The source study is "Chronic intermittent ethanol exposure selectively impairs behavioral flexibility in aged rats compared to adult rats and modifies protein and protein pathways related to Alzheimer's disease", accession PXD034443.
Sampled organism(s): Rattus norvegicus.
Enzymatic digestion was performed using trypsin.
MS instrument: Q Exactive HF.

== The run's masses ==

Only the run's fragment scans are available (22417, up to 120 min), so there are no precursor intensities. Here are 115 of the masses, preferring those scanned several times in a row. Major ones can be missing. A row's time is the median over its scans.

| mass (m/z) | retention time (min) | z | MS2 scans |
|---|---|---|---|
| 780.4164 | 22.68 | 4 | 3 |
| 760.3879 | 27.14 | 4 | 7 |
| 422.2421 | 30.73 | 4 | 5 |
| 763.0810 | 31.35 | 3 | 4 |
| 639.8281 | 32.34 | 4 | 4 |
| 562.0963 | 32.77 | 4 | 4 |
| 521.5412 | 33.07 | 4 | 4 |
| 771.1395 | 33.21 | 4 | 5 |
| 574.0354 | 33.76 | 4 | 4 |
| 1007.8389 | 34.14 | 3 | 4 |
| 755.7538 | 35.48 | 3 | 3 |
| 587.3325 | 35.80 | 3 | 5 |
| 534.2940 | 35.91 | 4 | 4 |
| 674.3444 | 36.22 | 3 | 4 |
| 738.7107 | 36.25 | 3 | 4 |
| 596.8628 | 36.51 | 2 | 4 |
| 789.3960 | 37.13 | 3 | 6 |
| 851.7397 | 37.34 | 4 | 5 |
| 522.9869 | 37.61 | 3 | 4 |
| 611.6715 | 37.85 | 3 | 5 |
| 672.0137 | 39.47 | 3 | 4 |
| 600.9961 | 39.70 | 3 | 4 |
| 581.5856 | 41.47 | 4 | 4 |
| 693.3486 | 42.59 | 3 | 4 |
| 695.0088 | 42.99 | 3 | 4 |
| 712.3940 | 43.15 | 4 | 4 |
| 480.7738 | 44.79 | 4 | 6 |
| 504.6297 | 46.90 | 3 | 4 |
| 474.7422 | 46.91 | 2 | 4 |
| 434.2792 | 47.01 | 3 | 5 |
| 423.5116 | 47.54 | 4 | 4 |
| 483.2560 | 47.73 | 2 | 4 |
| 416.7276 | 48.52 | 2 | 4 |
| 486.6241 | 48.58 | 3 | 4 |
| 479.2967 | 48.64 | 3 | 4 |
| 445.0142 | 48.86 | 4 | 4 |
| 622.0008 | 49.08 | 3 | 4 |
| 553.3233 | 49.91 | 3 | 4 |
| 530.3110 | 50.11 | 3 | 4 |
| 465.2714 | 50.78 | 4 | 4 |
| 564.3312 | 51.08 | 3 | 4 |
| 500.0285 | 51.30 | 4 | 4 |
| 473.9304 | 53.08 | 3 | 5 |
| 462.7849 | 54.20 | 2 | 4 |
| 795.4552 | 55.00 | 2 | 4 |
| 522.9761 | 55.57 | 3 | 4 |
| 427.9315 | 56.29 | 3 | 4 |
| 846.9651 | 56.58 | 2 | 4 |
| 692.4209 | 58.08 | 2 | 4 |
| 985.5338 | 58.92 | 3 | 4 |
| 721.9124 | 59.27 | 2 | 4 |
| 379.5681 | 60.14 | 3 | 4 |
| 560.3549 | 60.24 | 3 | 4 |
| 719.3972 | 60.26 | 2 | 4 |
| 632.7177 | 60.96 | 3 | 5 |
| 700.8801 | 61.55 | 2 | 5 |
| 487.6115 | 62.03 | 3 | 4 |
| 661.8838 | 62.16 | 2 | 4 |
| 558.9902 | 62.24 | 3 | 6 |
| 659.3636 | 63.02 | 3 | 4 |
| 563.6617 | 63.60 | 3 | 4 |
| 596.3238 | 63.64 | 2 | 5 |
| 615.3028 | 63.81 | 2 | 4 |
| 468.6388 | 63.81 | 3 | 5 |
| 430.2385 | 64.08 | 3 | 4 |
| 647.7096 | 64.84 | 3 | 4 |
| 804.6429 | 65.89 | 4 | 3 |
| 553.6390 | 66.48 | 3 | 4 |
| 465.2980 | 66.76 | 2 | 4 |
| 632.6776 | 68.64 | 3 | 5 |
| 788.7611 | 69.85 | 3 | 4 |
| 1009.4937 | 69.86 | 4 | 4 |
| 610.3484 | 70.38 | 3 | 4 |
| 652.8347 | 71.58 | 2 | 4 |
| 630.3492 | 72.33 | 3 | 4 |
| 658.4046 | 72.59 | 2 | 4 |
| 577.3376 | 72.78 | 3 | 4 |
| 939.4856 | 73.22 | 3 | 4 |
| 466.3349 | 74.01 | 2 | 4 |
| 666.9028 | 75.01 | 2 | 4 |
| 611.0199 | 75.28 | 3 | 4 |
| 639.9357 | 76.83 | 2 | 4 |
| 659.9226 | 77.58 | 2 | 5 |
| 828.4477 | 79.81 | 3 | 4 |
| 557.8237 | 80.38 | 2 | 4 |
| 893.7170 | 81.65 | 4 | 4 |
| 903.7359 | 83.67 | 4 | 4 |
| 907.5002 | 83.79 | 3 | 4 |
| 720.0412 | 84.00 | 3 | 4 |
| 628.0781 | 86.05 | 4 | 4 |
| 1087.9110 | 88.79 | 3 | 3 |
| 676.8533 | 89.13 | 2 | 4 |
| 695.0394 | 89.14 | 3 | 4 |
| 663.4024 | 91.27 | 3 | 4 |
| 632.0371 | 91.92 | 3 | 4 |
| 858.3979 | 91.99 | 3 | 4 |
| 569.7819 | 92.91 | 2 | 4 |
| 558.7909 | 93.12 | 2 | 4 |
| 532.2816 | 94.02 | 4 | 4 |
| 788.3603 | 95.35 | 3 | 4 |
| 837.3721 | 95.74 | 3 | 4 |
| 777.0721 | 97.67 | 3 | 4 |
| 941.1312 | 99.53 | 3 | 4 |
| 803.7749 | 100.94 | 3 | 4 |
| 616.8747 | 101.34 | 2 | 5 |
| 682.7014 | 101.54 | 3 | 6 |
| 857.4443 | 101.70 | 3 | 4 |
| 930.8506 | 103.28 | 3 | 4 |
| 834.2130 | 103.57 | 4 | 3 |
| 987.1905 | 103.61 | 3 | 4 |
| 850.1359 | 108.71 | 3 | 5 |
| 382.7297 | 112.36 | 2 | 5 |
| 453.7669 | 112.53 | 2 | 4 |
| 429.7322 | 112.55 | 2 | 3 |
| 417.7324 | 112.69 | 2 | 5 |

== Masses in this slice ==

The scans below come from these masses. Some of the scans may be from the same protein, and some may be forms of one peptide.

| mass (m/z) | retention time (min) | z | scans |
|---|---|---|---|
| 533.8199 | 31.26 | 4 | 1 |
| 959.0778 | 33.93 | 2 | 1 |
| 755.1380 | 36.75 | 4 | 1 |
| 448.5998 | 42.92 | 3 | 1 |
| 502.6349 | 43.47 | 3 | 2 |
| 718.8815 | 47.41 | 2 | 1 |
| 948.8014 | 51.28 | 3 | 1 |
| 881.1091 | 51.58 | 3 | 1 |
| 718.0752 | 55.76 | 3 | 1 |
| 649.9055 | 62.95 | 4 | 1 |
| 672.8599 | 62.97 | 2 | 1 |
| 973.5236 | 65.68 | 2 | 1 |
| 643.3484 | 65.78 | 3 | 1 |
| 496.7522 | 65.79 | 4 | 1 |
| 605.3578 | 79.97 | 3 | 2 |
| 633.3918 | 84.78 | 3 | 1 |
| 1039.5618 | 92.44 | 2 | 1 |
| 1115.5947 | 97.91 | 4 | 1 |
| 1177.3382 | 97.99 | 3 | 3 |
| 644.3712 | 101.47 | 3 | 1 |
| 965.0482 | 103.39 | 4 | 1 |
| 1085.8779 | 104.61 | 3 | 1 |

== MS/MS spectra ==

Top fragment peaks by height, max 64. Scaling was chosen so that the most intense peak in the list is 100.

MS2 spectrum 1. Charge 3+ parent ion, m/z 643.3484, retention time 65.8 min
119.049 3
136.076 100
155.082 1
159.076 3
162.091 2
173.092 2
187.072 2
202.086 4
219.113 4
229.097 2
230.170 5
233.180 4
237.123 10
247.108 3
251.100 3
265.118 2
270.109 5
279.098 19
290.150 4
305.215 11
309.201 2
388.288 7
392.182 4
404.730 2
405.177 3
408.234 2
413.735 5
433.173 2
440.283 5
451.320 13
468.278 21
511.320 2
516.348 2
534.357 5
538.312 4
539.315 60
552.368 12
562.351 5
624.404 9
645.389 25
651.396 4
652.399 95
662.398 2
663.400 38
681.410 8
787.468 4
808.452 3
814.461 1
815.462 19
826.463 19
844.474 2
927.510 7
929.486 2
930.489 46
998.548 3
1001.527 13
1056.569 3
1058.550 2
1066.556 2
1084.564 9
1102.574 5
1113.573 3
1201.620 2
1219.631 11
Candidates: {"(tmtpro)-YALYDATYE(-h2o)TK(tmtpro)": "possible, 55%", "(tmtpro)-YALYDATYET(-h2o)K(tmtpro)": "unlikely, 30%"}
Localization is not certain.
Fragments explained for the leading candidate: 136.076 Y immonium | 652.399 b3 | 539.315 b2 | 930.489 b5 | 663.400 y3 | 645.389 y3-H2O | 468.278 b1 | 826.463 y4 | 815.462 b4 | 279.098 int YD | 1001.527 b6 | 451.320 y1 | 552.368 y2 | 305.215 whole tag | 237.123 int TY-CO | 1084.564 b7-H2O | 624.404 a3 | 927.510 y5 | 440.283 a1 | 534.357 y2-H2O | 413.735 y4++ | 1102.574 b7 | 392.182 int LYD | 787.468 a4 | 998.548 y6 | 247.108 int TY-H2O | 808.452 y4-H2O | 159.076 int DA-CO | 1113.573 y7 | 511.320 a2 | 265.118 int TY | 173.092 int AT | 404.730 y4-H2O++ | 187.072 int DA | 155.082 int AT-H2O

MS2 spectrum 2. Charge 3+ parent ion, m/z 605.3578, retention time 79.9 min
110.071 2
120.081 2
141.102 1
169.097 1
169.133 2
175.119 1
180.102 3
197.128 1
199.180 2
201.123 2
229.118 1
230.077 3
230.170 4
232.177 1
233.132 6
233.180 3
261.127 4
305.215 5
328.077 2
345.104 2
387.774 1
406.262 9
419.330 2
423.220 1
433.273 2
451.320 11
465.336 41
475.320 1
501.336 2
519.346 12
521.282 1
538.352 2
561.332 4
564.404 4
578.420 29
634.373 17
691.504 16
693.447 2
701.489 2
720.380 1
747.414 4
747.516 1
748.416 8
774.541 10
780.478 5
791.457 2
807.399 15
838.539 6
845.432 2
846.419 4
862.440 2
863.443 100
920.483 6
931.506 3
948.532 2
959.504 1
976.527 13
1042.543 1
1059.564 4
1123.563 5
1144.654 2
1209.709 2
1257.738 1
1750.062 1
Candidates: {"(tmtpro)-QQMDLISELK(tmtpro) isolated at M+1": "probable, 90%"}
Peaks accounted for: 807.399 b4 | 451.320 y1 | 920.483 b5 | 305.215 whole tag | 780.478 y4 | 564.404 y2 | 561.332 b2 | 433.273 b1 | 693.447 y3

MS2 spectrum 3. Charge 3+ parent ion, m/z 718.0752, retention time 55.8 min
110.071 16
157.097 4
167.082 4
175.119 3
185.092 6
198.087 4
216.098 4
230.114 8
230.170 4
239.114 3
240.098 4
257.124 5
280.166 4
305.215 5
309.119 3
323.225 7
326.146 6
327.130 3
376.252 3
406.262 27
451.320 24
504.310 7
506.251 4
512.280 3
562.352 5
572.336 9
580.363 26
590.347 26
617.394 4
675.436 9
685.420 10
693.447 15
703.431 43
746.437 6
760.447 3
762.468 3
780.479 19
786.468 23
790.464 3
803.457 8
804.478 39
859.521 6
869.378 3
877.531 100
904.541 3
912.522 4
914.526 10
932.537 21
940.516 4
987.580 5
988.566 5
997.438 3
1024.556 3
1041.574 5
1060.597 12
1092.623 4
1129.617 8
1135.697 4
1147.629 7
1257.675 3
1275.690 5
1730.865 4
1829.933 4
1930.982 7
Candidates: {"(tmtpro)-TPSLTQQSQPSLEK(tmtpro)": "confident, 99%"}
Peaks accounted for: 877.531 y5 | 703.431 b4 | 804.478 b5 | 406.262 b1 | 580.363 y2 | 590.347 b3 | 451.320 y1 | 786.468 b5-H2O | 932.537 b6 | 780.479 y4 | 693.447 y3 | 1060.597 b7 | 685.420 b4-H2O | 914.526 b6-H2O | 572.336 b3-H2O | 675.436 y3-H2O | 230.114 int TQ | 1129.617 b8-H2O | 1147.629 b8 | 185.092 int PS | 859.521 y5-H2O | 305.215 whole tag | 257.124 int QQ | 562.352 a3 | 987.580 y6-H2O | 988.566 y6-NH3 | 1275.690 b9 | 216.098 int QS | 1092.623 y7 | 198.087 int QS-H2O | 157.097 int PS-CO | 167.082 int PS-H2O | 1257.675 b9-H2O | 904.541 a6 | 762.468 y4-H2O

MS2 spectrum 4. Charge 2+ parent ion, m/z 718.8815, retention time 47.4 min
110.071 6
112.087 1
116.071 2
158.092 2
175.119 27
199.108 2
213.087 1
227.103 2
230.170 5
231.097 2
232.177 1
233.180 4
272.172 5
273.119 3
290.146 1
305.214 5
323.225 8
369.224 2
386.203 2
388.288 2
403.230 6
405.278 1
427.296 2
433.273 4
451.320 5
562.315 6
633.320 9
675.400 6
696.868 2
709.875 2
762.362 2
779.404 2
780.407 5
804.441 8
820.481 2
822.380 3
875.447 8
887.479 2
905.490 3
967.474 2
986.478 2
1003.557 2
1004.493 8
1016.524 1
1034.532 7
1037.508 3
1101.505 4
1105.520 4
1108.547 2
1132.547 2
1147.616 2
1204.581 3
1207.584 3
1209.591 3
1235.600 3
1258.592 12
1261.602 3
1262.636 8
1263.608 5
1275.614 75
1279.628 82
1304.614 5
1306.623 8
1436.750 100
Candidates: {"(tmtpro)-QELETELDR": "confident, 99%"}
Peaks accounted for: 1436.750 precursor | 175.119 y1 | 633.320 y5 | 1004.493 y8 | 875.447 y7 | 804.441 b4 | 1262.636 b8 | 1034.532 b6 | 403.230 y3 | 675.400 b3 | 562.315 b2 | 305.214 whole tag | 433.273 b1 | 905.490 b5 | 273.119 y2-NH3 | 762.362 y6 | 709.875 precursor-H2O++ | 158.092 y1-NH3 | 986.478 y8-H2O | 887.479 b5-H2O | 386.203 y3-NH3 | 1147.616 b7 | 290.146 y2 | 1016.524 b6-H2O | 405.278 a1 | 112.087 R-NH3 immonium

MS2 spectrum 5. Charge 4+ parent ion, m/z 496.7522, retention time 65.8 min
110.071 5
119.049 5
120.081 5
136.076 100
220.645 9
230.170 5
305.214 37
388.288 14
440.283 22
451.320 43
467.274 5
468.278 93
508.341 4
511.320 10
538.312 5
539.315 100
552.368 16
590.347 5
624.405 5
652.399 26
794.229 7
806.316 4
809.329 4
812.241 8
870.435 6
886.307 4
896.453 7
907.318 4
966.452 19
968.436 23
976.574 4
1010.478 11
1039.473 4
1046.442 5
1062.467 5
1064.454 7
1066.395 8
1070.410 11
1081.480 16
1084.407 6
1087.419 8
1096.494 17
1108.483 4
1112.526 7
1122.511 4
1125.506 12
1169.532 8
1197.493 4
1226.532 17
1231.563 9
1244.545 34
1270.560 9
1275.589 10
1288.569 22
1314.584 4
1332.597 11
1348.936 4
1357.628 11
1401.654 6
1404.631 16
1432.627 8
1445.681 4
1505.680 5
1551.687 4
Candidates: {"(tmtpro)-YALYDATYETK(tmtpro) and a calcium ion in place of two protons (+37.947 Da), position not fixed by the fragments": "probable, 90%"}
Peaks accounted for: 136.076 Y immonium | 539.315 b2 | 468.278 b1 | 451.320 y1 | 305.214 whole tag | 652.399 b3 | 968.436 b5 | 440.283 a1 | 552.368 y2 | 1404.631 a9 | 1332.597 y8 | 511.320 a2 | 1432.627 b9 | 1169.532 y7 | 624.405 a3 | 1039.473 b6 | 1314.584 y8-H2O | 1122.511 b7-H2O | 1445.681 y9

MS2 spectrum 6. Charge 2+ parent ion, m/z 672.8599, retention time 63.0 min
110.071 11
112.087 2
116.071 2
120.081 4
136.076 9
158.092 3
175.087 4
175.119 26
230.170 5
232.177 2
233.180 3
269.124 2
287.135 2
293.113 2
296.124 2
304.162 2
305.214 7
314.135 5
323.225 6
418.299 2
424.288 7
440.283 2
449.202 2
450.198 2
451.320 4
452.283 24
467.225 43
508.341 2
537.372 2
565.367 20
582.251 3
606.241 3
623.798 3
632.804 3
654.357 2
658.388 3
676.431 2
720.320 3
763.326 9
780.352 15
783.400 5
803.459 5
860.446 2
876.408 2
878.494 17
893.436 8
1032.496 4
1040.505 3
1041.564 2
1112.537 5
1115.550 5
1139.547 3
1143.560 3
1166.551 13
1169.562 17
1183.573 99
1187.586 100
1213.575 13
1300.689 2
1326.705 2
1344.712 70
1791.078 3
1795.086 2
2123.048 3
Candidates: {"(tmtpro)-FLPTDYER": "confident, 99%"}
Peaks accounted for: 1344.712 precursor | 467.225 y3 | 175.119 y1 | 452.283 b1 | 565.367 b2 | 878.494 b5 | 780.352 y6 | 763.326 y6-NH3 | 136.076 Y immonium | 893.436 y7 | 305.214 whole tag | 424.288 a1 | 314.135 int PTD | 120.081 F immonium | 606.241 int PTDYE | 158.092 y1-NH3 | 582.251 y4 | 537.372 a2 | 450.198 y3-NH3 | 296.124 int PTD-H2O | 287.135 y2-NH3 | 876.408 y7-NH3 | 304.162 y2 | 112.087 R-NH3 immonium | 1041.564 b6

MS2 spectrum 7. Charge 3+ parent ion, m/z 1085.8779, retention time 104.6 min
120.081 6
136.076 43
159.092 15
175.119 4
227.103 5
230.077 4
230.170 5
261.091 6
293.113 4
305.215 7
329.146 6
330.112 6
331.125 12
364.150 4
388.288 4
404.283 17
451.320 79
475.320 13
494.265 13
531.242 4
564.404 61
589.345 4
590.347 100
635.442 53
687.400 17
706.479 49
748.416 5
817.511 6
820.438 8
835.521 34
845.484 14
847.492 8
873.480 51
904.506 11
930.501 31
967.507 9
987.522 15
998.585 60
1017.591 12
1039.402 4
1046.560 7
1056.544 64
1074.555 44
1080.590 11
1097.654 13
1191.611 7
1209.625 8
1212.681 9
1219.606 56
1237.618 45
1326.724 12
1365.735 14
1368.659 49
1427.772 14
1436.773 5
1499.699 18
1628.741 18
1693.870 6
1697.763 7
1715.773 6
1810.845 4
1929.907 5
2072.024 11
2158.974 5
Candidates: {"(tmtpro)-VADPWGGSYMMESLTNDVYEAALK(tmtpro)": "confident, 99%"}
Peaks accounted for: 590.347 b3 | 451.320 y1 | 1056.544 b8-H2O | 564.404 y2 | 998.585 y6 | 1219.606 b9-H2O | 635.442 y3 | 873.480 b5 | 1368.659 b10 | 706.479 y4 | 1237.618 b9 | 1074.555 b8 | 136.076 Y immonium | 835.521 y5 | 930.501 b6 | 1499.699 b11 | 1628.741 b12 | 404.283 b1 | 687.400 b4 | 987.522 b7 | 159.092 W immonium | 1427.772 y10 | 845.484 a5 | 475.320 b2 | 1097.654 y7 | 331.125 int TND | 1326.724 y9 | 1212.681 y8 | 1209.625 a9 | 1697.763 b13-H2O | 1046.560 a8 | 305.215 whole tag | 817.511 y5-H2O | 1715.773 b13 | 329.146 int NDV | 261.091 int ME | 2158.974 b17 | 1929.907 b15 | 293.113 int YE | 1810.845 b14-H2O | 364.150 int YEA | 230.077 int ND

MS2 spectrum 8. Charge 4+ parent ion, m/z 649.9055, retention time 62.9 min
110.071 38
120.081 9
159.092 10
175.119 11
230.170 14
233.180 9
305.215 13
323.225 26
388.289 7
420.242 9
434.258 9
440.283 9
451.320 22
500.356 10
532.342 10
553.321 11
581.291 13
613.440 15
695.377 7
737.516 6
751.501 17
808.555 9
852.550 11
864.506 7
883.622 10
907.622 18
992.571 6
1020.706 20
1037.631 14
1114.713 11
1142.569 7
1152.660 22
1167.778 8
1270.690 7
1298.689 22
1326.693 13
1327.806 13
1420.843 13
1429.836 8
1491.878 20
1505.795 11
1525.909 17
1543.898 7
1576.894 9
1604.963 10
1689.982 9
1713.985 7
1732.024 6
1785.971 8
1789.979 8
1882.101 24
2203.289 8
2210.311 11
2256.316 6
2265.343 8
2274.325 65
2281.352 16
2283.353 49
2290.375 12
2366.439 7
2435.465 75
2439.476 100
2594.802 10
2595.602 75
Candidates: {"(tmtpro)-K(tmtpro)AVIFC(cam)LSADK(tmtpro)K(tmtpro)": "probable, 90%"}
Peaks accounted for: 451.320 y1 | 1020.706 b4 | 907.622 b3 | 305.215 whole tag | 1327.806 b6 | 883.622 y2 | 808.555 b2 | 1576.894 y8 | 120.081 F immonium | 1689.982 y9 | 1167.778 b5 | 1429.836 y7 | 1713.985 b10 | 737.516 b1

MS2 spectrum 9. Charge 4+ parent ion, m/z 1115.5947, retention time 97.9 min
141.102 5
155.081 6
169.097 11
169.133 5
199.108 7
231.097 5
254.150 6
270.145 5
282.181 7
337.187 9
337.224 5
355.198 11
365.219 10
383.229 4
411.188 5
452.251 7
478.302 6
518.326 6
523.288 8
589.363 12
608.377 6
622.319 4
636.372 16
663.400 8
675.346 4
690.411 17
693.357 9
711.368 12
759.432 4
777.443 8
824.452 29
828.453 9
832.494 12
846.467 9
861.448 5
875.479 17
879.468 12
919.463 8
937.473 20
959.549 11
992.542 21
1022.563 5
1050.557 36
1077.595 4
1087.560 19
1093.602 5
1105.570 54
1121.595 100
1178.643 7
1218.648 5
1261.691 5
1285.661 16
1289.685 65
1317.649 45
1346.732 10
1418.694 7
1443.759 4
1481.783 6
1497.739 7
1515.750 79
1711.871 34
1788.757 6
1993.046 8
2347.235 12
Candidates: {"(tmtpro)-GGVATSC(cam)LAPAPGPLSSTAIPGVTPALPVPTPDPESEK(tmtpro)PD": "confident, 99%"}
Peaks accounted for: 1121.595 b9 | 1515.750 y11 | 1289.685 b11 | 1105.570 y7 | 1317.649 y9 | 1050.557 b8 | 1711.871 y13 | 937.473 b7 | 1087.560 y7-H2O | 875.479 int PESEK(tmtpro) | 690.411 b5 | 879.468 y5 | 2347.235 y20 | 589.363 b4 | 355.198 int GPLS | 169.097 int AP | 365.219 int PGPL | 337.187 int APAP | 919.463 b7-H2O | 777.443 b6 | 1993.046 y16 | 663.400 y3 | 523.288 int PGVTPA | 199.108 int TP | 282.181 int LAP | 452.251 int PGPLS | 1497.739 y11-H2O | 1418.694 y10 | 518.326 b3 | 254.150 int PGV | 478.302 int PALPV | 155.081 int PG | 1261.691 a11 | 1022.563 a8 | 231.097 y2 | 270.145 int TPA | 1093.602 a9 | 411.188 int PTPD | 141.102 int AP-CO | 1218.648 b10 | 759.432 b6-H2O | 1443.759 b13 | 383.229 int TAIP

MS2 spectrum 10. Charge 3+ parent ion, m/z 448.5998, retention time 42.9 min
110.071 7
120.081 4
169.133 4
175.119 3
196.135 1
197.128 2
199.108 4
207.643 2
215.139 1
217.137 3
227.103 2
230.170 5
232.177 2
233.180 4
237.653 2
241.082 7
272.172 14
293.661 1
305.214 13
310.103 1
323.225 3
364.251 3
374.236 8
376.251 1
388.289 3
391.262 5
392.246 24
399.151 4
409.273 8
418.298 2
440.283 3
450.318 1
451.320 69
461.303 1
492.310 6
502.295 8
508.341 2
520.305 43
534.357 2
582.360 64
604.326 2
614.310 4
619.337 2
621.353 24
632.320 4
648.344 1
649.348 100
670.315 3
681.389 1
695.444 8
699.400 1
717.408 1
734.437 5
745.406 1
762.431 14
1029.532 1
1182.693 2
Candidates: {"(tmtpro)-AGESLMK(tmtpro)": "possible, 55%", "(tmtpro)-AGSELMK(tmtpro)": "possible, 40%"}
These differ by one swap of neighbours.
Fragments explained for the leading candidate: 649.348 b4 | 451.320 y1 | 582.360 y2 | 621.353 a4 | 762.431 b5 | 305.214 whole tag | 695.444 y3 | 734.437 a5 | 376.251 b1

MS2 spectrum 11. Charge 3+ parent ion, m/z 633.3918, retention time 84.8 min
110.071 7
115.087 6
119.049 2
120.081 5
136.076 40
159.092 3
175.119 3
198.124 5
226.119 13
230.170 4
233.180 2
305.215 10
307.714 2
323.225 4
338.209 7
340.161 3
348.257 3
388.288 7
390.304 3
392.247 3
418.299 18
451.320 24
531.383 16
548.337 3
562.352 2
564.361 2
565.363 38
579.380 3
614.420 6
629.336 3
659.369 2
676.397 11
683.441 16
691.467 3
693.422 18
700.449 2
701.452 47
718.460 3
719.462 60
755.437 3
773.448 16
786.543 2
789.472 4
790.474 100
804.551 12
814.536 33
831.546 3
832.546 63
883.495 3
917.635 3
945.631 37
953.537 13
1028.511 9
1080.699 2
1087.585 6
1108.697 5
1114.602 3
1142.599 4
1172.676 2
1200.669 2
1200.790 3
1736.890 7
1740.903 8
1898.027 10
Candidates: {"(tmtpro)-LITSIIYPQNK(tmtpro)": "confident, 99%"}
Peaks accounted for: 790.474 y4 | 832.546 b5 | 719.462 b4 | 701.452 b4-H2O | 136.076 Y immonium | 565.363 y2 | 945.631 b6 | 814.536 b5-H2O | 451.320 y1 | 418.299 b1 | 693.422 y3 | 773.448 y4-NH3 | 531.383 b2 | 953.537 y5 | 226.119 int PQ | 804.551 a5 | 676.397 y3-NH3 | 305.215 whole tag | 614.420 b3-H2O | 1108.697 b7 | 198.124 int PQ-CO | 340.161 int PQN | 691.467 a4 | 548.337 y2-NH3 | 390.304 a1 | 917.635 a6 | 1080.699 a7

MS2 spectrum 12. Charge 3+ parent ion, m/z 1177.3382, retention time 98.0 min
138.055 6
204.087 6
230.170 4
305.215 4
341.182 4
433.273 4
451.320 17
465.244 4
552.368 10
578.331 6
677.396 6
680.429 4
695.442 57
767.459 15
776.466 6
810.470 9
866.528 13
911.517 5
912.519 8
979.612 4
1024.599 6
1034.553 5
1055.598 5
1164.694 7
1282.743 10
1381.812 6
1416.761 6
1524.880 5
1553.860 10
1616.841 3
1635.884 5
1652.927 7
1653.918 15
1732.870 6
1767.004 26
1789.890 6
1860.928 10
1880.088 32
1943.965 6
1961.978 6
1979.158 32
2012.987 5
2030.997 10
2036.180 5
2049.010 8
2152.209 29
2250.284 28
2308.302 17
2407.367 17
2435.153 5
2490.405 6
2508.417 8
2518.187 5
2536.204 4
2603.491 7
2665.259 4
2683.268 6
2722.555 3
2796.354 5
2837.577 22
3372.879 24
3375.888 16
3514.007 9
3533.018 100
Candidates: {"(tmtpro)-C(cam)IVVEEGK(tmtpro)EILVGDVGVTITDPFK(tmtpro)": "probable, 90%"}
Peaks accounted for: 695.442 y3 | 451.320 y1 | 810.470 y4 | 1652.927 b9 | 776.466 b4 | 677.396 b3 | 578.331 b2 | 1024.599 y6 | 1034.553 b6 | 1635.884 b9-NH3 | 1524.880 y23-NH3++ | 911.517 y5 | 305.215 whole tag | 465.244 b1
Likely interfering peptide: (tmtpro)-QPLQFHVFDAEDGATSPSSDTFLGSTEC(cam)TLGQIVSQTK(tmtpro) (4+, m/z 1177.59): 552.368 y2 | 680.429 y3 | 767.459 y4 | 866.528 y5 | 979.612 y6 | 1055.598 b6 | 1164.694 y8 | 1416.761 b9 | 1616.841 b11

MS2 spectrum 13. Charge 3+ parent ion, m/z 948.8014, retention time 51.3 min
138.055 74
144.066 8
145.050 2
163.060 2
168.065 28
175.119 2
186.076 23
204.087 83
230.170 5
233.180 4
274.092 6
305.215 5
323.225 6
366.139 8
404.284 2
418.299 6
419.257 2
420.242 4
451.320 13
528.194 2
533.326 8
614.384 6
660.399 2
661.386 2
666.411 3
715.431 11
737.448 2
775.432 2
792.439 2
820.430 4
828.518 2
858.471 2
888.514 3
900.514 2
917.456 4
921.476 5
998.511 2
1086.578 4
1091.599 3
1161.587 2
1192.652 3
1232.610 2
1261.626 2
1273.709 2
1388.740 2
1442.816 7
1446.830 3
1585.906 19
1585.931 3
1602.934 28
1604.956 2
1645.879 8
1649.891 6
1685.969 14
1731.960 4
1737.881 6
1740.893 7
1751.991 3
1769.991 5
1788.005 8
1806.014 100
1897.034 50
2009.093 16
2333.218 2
Candidates: {"(tmtpro)-IDQNITYK(tmtpro), glycosylated (about 1241 Da of glycan, composition uncertain)": "probable, 90%"}
Peaks accounted for: 1806.014 Y1 | 204.087 oxonium HexNAc | 138.055 oxonium HexNAc fragment | 1602.934 Y0 | 168.065 oxonium HexNAc-2H2O | 186.076 oxonium HexNAc-H2O | 2009.093 Y2 | 451.320 y1 | 715.431 y3 | 144.066 oxonium HexNAc fragment | 533.326 b2 | 366.139 oxonium HexHexNAc | 418.299 b1 | 614.384 y2 | 305.215 whole tag | 888.514 b5 | 661.386 b3 | 775.432 b4 | 528.194 oxonium Hex2HexNAc | 2333.218 Y4 | 828.518 y4

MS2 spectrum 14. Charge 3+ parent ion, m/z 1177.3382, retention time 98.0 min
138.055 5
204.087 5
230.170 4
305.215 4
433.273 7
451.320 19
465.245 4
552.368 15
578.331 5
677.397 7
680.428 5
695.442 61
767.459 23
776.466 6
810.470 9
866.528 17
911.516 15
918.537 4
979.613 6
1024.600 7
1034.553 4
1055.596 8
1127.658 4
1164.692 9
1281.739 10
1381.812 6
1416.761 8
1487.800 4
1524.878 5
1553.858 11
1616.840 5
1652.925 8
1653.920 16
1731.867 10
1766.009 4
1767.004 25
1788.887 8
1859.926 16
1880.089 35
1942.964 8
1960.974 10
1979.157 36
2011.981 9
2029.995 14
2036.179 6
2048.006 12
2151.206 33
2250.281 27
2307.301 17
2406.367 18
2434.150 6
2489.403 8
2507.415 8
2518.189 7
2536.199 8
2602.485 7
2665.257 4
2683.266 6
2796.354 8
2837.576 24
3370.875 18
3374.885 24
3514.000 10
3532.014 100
Same precursor as scan 12 and at about the same time. Recurring here: scan 12's b4, b6, b9, y1, y3, y4, y5 and y6.
Candidates: {"(tmtpro)-C(cam)IVVEEGK(tmtpro)EILVGDVGVTITDPFK(tmtpro)": "confident, 99%"}
Peaks accounted for: 695.442 y3 | 451.320 y1 | 911.516 y5 | 1281.739 y9 | 810.470 y4 | 1652.925 b9 | 2489.403 b18-NH3 | 677.397 b3 | 2602.485 b19-NH3 | 1024.600 y6 | 776.466 b4 | 578.331 b2 | 1524.878 y23-NH3++ | 1766.009 b10 | 305.215 whole tag | 1034.553 b6 | 465.245 b1
Likely interfering peptide: (tmtpro)-QPLQFHVFDAEDGATSPSSDTFLGSTEC(cam)TLGQIVSQTK(tmtpro) (4+, m/z 1177.59): 552.368 y2 | 680.428 y3 | 767.459 y4 | 866.528 y5 | 918.537 b5 | 979.613 y6 | 1055.596 b6 | 1164.692 y8 | 1416.761 b9 | 1487.800 b10 | 1616.840 b11 | 1731.867 b12 | 1788.887 b13 | 1859.926 b14 | 1960.974 b15 | 2048.006 b16 | 2434.150 b20

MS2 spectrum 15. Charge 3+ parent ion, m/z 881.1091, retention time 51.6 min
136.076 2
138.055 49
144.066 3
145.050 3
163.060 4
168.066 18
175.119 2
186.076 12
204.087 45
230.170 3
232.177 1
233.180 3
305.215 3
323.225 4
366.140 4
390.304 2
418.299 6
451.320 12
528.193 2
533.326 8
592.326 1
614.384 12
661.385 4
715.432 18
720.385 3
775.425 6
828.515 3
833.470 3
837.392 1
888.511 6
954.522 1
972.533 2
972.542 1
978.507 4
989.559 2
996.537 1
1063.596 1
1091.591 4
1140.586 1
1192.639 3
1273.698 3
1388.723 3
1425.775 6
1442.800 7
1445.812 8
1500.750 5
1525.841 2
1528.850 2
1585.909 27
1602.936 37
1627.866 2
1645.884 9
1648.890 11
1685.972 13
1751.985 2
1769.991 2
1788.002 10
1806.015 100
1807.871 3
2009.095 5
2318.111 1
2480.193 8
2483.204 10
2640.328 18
Candidates: {"(tmtpro)-IDQNITYK(tmtpro) carrying about 1038 Da of N-glycan of unsettled composition": "probable, 90%"}
Peaks accounted for: 1806.015 Y1 | 138.055 oxonium HexNAc fragment | 204.087 oxonium HexNAc | 1602.936 Y0 | 168.066 oxonium HexNAc-2H2O | 715.432 y3 | 614.384 y2 | 186.076 oxonium HexNAc-H2O | 451.320 y1 | 533.326 b2 | 888.511 b5 | 775.425 b4 | 418.299 b1 | 2009.095 Y2 | 366.140 oxonium HexHexNAc | 661.385 b3 | 305.215 whole tag | 828.515 y4 | 144.066 oxonium HexNAc fragment | 972.533 b6-NH3 | 136.076 Y immonium | 989.559 b6 | 390.304 a1 | 528.193 oxonium Hex2HexNAc

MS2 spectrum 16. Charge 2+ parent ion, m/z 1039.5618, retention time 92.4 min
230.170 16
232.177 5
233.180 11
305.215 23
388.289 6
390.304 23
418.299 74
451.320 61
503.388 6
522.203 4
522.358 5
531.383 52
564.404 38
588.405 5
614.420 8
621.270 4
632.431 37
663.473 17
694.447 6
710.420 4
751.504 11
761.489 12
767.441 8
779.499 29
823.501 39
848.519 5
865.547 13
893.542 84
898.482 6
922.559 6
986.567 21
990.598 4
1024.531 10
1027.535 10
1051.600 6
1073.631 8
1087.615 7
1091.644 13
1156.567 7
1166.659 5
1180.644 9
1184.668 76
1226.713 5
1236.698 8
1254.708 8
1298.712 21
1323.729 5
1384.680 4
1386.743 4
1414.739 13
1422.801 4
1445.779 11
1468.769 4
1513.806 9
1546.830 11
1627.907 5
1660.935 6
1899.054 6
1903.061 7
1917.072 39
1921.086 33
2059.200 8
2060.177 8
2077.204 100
Candidates: {"(tmtpro)-LIYEVEEMGGMAK(tmtpro)": "confident, 99%"}
Peaks accounted for: 418.299 b1 | 451.320 y1 | 531.383 b2 | 390.304 a1 | 305.215 whole tag | 1180.644 b7 | 767.441 y5 | 1156.567 y8 | 694.447 b3 | 898.482 y6 | 1051.600 b6 | 922.559 b5 | 503.388 a2 | 522.358 y2 | 710.420 y4 | 1384.680 y10
Likely interfering peptide: (tmtpro)-LLTFNPTYC(cam)VLK(tmtpro) (2+, m/z 1039.10): 564.404 y2 | 632.431 b3 | 663.473 y3 | 779.499 b4 | 823.501 y4 | 893.542 b5 | 986.567 y5 | 990.598 b6 | 1087.615 y6 | 1091.644 b7 | 1184.668 y7 | 1254.708 b8 | 1298.712 y8 | 1414.739 b9 | 1445.779 y9 | 1513.806 b10 | 1546.830 y10

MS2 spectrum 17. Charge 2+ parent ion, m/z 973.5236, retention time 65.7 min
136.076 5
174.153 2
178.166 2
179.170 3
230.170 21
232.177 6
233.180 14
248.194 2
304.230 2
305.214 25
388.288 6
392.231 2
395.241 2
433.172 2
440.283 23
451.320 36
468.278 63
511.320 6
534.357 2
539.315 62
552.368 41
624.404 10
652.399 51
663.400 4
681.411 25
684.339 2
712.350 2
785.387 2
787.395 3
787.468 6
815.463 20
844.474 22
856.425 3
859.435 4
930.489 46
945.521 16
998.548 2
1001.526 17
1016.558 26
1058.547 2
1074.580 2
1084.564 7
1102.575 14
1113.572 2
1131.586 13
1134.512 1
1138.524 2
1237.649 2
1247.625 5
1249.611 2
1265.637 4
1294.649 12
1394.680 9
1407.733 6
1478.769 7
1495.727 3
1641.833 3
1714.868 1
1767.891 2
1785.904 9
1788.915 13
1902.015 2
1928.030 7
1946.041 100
Relative to scan 5, this peptide measures about 37.95 Da lighter. The peaks in common include that scan's b1, b2, b3, y1 and y2. Moved by the same mass: scan 5's b5 to 930.489, b6 to 1001.526, b9 to 1394.680, y7 to 1131.586, y8 to 1294.649.
Candidates: {"(tmtpro)-YALYDATYETK(tmtpro)": "confident, 99%"}
Peaks accounted for: 1946.041 precursor | 468.278 b1 | 539.315 b2 | 652.399 b3 | 930.489 b5 | 552.368 y2 | 451.320 y1 | 1016.558 y6 | 681.411 y3 | 305.214 whole tag | 440.283 a1 | 844.474 y4 | 815.463 b4 | 1001.526 b6 | 945.521 y5 | 1102.575 b7 | 1131.586 y7 | 1294.649 y8 | 624.404 a3 | 1394.680 b9 | 1478.769 y10 | 1084.564 b7-H2O | 511.320 a2 | 787.468 a4 | 1407.733 y9 | 136.076 Y immonium | 1247.625 b8-H2O | 1265.637 b8 | 663.400 y3-H2O | 1495.727 b10 | 998.548 y6-H2O | 1237.649 a8 | 1113.572 y7-H2O | 1074.580 a7 | 534.357 y2-H2O

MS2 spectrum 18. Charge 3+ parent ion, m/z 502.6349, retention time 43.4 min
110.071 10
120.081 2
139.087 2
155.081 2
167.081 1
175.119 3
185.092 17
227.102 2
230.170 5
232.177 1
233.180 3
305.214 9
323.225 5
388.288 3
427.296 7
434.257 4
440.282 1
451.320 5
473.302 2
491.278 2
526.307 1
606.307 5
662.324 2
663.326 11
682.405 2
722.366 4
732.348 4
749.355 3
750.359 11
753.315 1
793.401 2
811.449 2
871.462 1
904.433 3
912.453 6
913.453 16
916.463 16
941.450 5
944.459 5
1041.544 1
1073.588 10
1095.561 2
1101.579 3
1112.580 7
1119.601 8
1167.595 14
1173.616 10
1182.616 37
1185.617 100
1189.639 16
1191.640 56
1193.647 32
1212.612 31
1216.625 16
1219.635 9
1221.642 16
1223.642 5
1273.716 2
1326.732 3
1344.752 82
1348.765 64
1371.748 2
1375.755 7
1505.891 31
Candidates: unidentified

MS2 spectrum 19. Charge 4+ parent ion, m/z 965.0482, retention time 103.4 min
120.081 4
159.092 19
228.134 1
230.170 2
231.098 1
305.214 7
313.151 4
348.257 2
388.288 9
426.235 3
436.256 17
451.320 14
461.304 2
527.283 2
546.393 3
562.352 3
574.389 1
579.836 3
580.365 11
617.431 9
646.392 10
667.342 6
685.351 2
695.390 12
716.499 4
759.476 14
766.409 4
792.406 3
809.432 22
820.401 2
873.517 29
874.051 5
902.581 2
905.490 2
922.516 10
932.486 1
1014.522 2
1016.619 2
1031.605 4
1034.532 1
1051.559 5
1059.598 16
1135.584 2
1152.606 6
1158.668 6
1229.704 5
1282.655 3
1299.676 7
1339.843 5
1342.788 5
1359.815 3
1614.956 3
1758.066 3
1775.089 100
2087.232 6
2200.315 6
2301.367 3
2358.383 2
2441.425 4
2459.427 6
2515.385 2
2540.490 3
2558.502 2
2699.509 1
Candidates: {"(tmtpro)-MPLLNWVALK(tmtpro)PSQITGTVFTELNDEK(tmtpro)": "confident, 99%"}
Peaks accounted for: 1775.089 b10 | 873.517 b5 | 809.432 y4 | 159.092 W immonium | 436.256 b1 | 1059.598 b6 | 451.320 y1 | 759.476 b4 | 695.390 y3 | 580.365 y2 | 922.516 y5 | 646.392 b3 | 617.431 int ALK(tmtpro) | 1299.676 y8 | 305.214 whole tag | 2459.427 b17 | 1152.606 y7 | 1158.668 b7 | 2200.315 b14 | 2087.232 b13 | 1229.704 b8 | 1051.559 y6 | 1342.788 b9 | 1031.605 a6 | 2441.425 b17-H2O | 313.151 int PSQ | 120.081 F immonium | 716.499 int VALK(tmtpro) | 1758.066 b10-NH3 | 2301.367 b15 | 792.406 y4-NH3 | 2540.490 b18-H2O | 562.352 y2-H2O | 546.393 int LK(tmtpro) | 1282.655 y8-NH3 | 426.235 int PSQI | 2558.502 b18 | 2515.385 y17 | 905.490 y5-NH3 | 2358.383 b16 | 1135.584 y7-NH3 | 527.283 int PSQIT | 1034.532 y6-NH3 | 2699.509 y19 | 231.098 int TE | 228.134 int LN

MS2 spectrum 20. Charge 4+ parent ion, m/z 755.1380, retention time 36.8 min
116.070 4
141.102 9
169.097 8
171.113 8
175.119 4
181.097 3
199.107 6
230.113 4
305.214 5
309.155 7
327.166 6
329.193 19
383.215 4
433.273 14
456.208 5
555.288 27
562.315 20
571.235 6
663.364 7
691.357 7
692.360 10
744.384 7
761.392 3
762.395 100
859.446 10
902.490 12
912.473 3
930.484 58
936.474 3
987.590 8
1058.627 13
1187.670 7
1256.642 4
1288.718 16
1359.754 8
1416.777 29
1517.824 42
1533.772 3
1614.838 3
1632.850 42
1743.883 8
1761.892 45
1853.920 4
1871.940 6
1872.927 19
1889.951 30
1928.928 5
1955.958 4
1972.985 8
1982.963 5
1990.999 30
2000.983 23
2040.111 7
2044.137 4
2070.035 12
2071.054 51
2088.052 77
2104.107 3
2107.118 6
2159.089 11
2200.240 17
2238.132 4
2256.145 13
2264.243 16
Candidates: {"(tmtpro)-QEEAPAPTQEDTGATEAK(tmtpro)PEPGR": "confident, 99%"}
Peaks accounted for: 762.395 b4 | 2088.052 y17 | 930.484 b6 | 1761.892 y14 | 1632.850 y13 | 1517.824 y12 | 1990.999 y16 | 1889.951 y15 | 1416.777 y11 | 555.288 y5 | 562.315 b2 | 1872.927 y15-NH3 | 329.193 y3 | 1288.718 y9 | 433.273 b1 | 2256.145 y19 | 1058.627 y7 | 902.490 a6 | 2070.035 y17-H2O | 2159.089 y18 | 859.446 b5 | 141.102 int AP-CO | 169.097 int AP | 1743.883 y14-H2O | 1359.754 y10 | 171.113 int PT-CO | 987.590 y6 | 1972.985 y16-H2O | 744.384 b4-H2O | 1187.670 y8 | 691.357 b3 | 309.155 int PTQ-H2O | 663.364 a3 | 199.107 int PT | 1871.940 y15-H2O | 327.166 int PTQ | 571.235 int PTQED | 456.208 int PTQE | 305.214 whole tag | 175.119 y1 | 230.113 int TQ | 2238.132 y19-H2O | 1256.642 b9 | 936.474 y15-H2O++ | 1614.838 y13-H2O | 181.097 int PT-H2O | 912.473 b6-H2O

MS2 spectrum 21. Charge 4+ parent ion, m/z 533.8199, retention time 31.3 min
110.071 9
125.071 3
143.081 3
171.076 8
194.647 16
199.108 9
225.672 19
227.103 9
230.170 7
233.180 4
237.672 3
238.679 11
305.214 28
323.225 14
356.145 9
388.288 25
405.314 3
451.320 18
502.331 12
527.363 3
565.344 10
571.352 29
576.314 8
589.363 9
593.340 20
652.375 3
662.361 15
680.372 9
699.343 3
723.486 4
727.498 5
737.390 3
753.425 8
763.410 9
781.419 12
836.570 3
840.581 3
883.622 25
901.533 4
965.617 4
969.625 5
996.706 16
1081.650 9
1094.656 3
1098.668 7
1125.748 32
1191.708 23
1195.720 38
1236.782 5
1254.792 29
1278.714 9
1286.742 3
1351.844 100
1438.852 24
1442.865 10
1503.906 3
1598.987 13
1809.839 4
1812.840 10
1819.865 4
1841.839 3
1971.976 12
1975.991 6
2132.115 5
Candidates: {"(tmtpro)-KC(cam)STPEEIK(tmtpro)K(tmtpro)": "probable, 90%", "K(tmtpro)C(cam)STPEEIK(tmtpro)K(tmtpro)": "unlikely, 10%"}
Localization is not certain.
Fragments explained for the leading candidate: 1351.844 y6 | 1125.748 y4 | 1254.792 y5 | 305.214 whole tag | 883.622 y2 | 593.340 b2 | 451.320 y1 | 996.706 y3 | 662.361 b3-H2O | 781.419 b4 | 565.344 a2 | 199.108 int TP | 356.145 int PEE | 763.410 b4-H2O | 227.103 int PE | 680.372 b3 | 576.314 b2-NH3 | 753.425 a4 | 1236.782 y5-H2O | 901.533 int PEEIK(tmtpro) | 405.314 a1 | 652.375 a3

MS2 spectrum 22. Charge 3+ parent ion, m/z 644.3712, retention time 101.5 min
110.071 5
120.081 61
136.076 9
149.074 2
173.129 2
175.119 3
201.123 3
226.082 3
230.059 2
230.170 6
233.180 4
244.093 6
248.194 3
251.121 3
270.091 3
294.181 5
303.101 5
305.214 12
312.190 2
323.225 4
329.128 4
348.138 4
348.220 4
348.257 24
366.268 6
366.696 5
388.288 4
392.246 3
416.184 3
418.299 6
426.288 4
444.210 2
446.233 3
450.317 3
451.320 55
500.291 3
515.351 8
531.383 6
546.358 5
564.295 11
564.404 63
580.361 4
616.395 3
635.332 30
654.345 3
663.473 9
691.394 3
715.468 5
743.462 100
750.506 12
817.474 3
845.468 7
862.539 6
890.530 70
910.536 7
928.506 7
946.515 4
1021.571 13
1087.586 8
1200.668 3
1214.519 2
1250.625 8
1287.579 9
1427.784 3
Candidates: unidentified

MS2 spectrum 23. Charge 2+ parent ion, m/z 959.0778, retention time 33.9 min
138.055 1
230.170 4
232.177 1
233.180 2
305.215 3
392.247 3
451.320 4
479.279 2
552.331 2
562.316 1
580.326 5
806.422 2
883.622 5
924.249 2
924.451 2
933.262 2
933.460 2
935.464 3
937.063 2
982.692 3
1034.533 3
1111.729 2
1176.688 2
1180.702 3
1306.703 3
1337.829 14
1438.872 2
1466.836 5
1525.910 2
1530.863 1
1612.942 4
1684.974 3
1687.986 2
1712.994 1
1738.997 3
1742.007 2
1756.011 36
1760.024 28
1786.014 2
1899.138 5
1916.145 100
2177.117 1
Candidates: {"(tmtpro)-SSTPEEVK(tmtpro)K(tmtpro)": "confident, 99%"}
Peaks accounted for: 1337.829 y6 | 1466.836 b8 | 883.622 y2 | 580.326 b3 | 451.320 y1 | 935.464 b6 | 982.692 y3 | 392.247 b1 | 305.215 whole tag | 1034.533 b7 | 1525.910 y8 | 1438.872 y7 | 479.279 b2 | 1111.729 y4 | 806.422 b5 | 552.331 a3 | 562.316 b3-H2O

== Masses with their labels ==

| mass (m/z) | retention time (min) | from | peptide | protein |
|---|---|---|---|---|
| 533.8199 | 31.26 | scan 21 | (tmtpro)-KC(cam)STPEEIK(tmtpro)K(tmtpro) (site uncertain) | Dstn |
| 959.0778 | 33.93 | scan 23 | (tmtpro)-SSTPEEVK(tmtpro)K(tmtpro) | Cfl1 |
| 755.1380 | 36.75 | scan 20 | (tmtpro)-QEEAPAPTQEDTGATEAK(tmtpro)PEPGR | Wnk2 |
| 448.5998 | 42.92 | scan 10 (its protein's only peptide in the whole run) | (tmtpro)-AGESLMK(tmtpro) (uncertain) | Med22, if the peptide is right (rests on one peptide) |
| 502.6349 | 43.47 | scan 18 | not assigned | - |
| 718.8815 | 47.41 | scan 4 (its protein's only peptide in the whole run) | (tmtpro)-QELETELDR | Golga5 (rests on one peptide) |
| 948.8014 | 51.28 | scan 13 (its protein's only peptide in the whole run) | (tmtpro)-IDQNITYK(tmtpro) with an N-glycan of about 1241 Da, composition not settled | Nid2 (rests on one peptide) |
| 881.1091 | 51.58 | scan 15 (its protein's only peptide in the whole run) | (tmtpro)-IDQNITYK(tmtpro) plus an N-glycan near 1038 Da; its composition is open | Nid2 (rests on one peptide) |
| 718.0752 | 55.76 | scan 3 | (tmtpro)-TPSLTQQSQPSLEK(tmtpro) | Wnk2 |
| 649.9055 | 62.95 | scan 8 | (tmtpro)-K(tmtpro)AVIFC(cam)LSADK(tmtpro)K(tmtpro) | Dstn |
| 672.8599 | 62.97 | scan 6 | (tmtpro)-FLPTDYER | Fmnl1 |
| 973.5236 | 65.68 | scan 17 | (tmtpro)-YALYDATYETK(tmtpro) | Cfl1 |
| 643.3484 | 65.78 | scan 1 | (tmtpro)-YALYDATYE(-h2o)TK(tmtpro) (site uncertain) | Cfl1 |
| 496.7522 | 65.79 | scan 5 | (tmtpro)-YALYDATYETK(tmtpro) with a calcium ion in place of two protons (+37.947 Da) (unlocalised) | Cfl1 |
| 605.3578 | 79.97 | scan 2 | (tmtpro)-QQMDLISELK(tmtpro) isolated at M+1 | Fmnl1 |
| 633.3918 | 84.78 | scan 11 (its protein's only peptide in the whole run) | (tmtpro)-LITSIIYPQNK(tmtpro) | Capn7 (rests on one peptide) |
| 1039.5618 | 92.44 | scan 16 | (tmtpro)-LIYEVEEMGGMAK(tmtpro) | Mmut |
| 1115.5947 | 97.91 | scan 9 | (tmtpro)-GGVATSC(cam)LAPAPGPLSSTAIPGVTPALPVPTPDPESEK(tmtpro)PD | Wnk2 |
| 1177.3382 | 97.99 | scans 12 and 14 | (tmtpro)-C(cam)IVVEEGK(tmtpro)EILVGDVGVTITDPFK(tmtpro) | Dstn |
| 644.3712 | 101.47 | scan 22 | not assigned | - |
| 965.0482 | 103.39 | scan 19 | (tmtpro)-MPLLNWVALK(tmtpro)PSQITGTVFTELNDEK(tmtpro) | Fmnl1 |
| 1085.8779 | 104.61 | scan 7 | (tmtpro)-VADPWGGSYMMESLTNDVYEAALK(tmtpro) | Mmut |

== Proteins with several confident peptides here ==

- Scans 1, 5, 17 and 23: 2 peptides of Cofilin-1 (Cfl1, P45592). These scans cover residues 23-31 and 82-92 of its 166 residues.
- Scans 2, 6 and 19: 3 peptides of Formin-like 1 (Fmnl1, A0A8I5ZYX6). These scans cover residues 644-669, 757-764 and 1035-1044 of its 1097 residues.
- Scans 3, 9 and 20: 3 peptides of non-specific serine/threonine protein kinase (Wnk2, A0A0G2KAS8). These scans cover residues 145-167, 1560-1573 and 2114-2153 of its 2153 residues.
- Scans 7 and 16: 2 peptides of Methylmalonyl-CoA mutase, mitochondrial (Mmut, D3ZKG1). These scans cover residues 504-540 of its 833 residues.
- Scans 8, 12, 14 and 21: 3 peptides of Destrin (Dstn, Q7M0E3). These scans cover residues 22-31 and 34-69 of its 165 residues.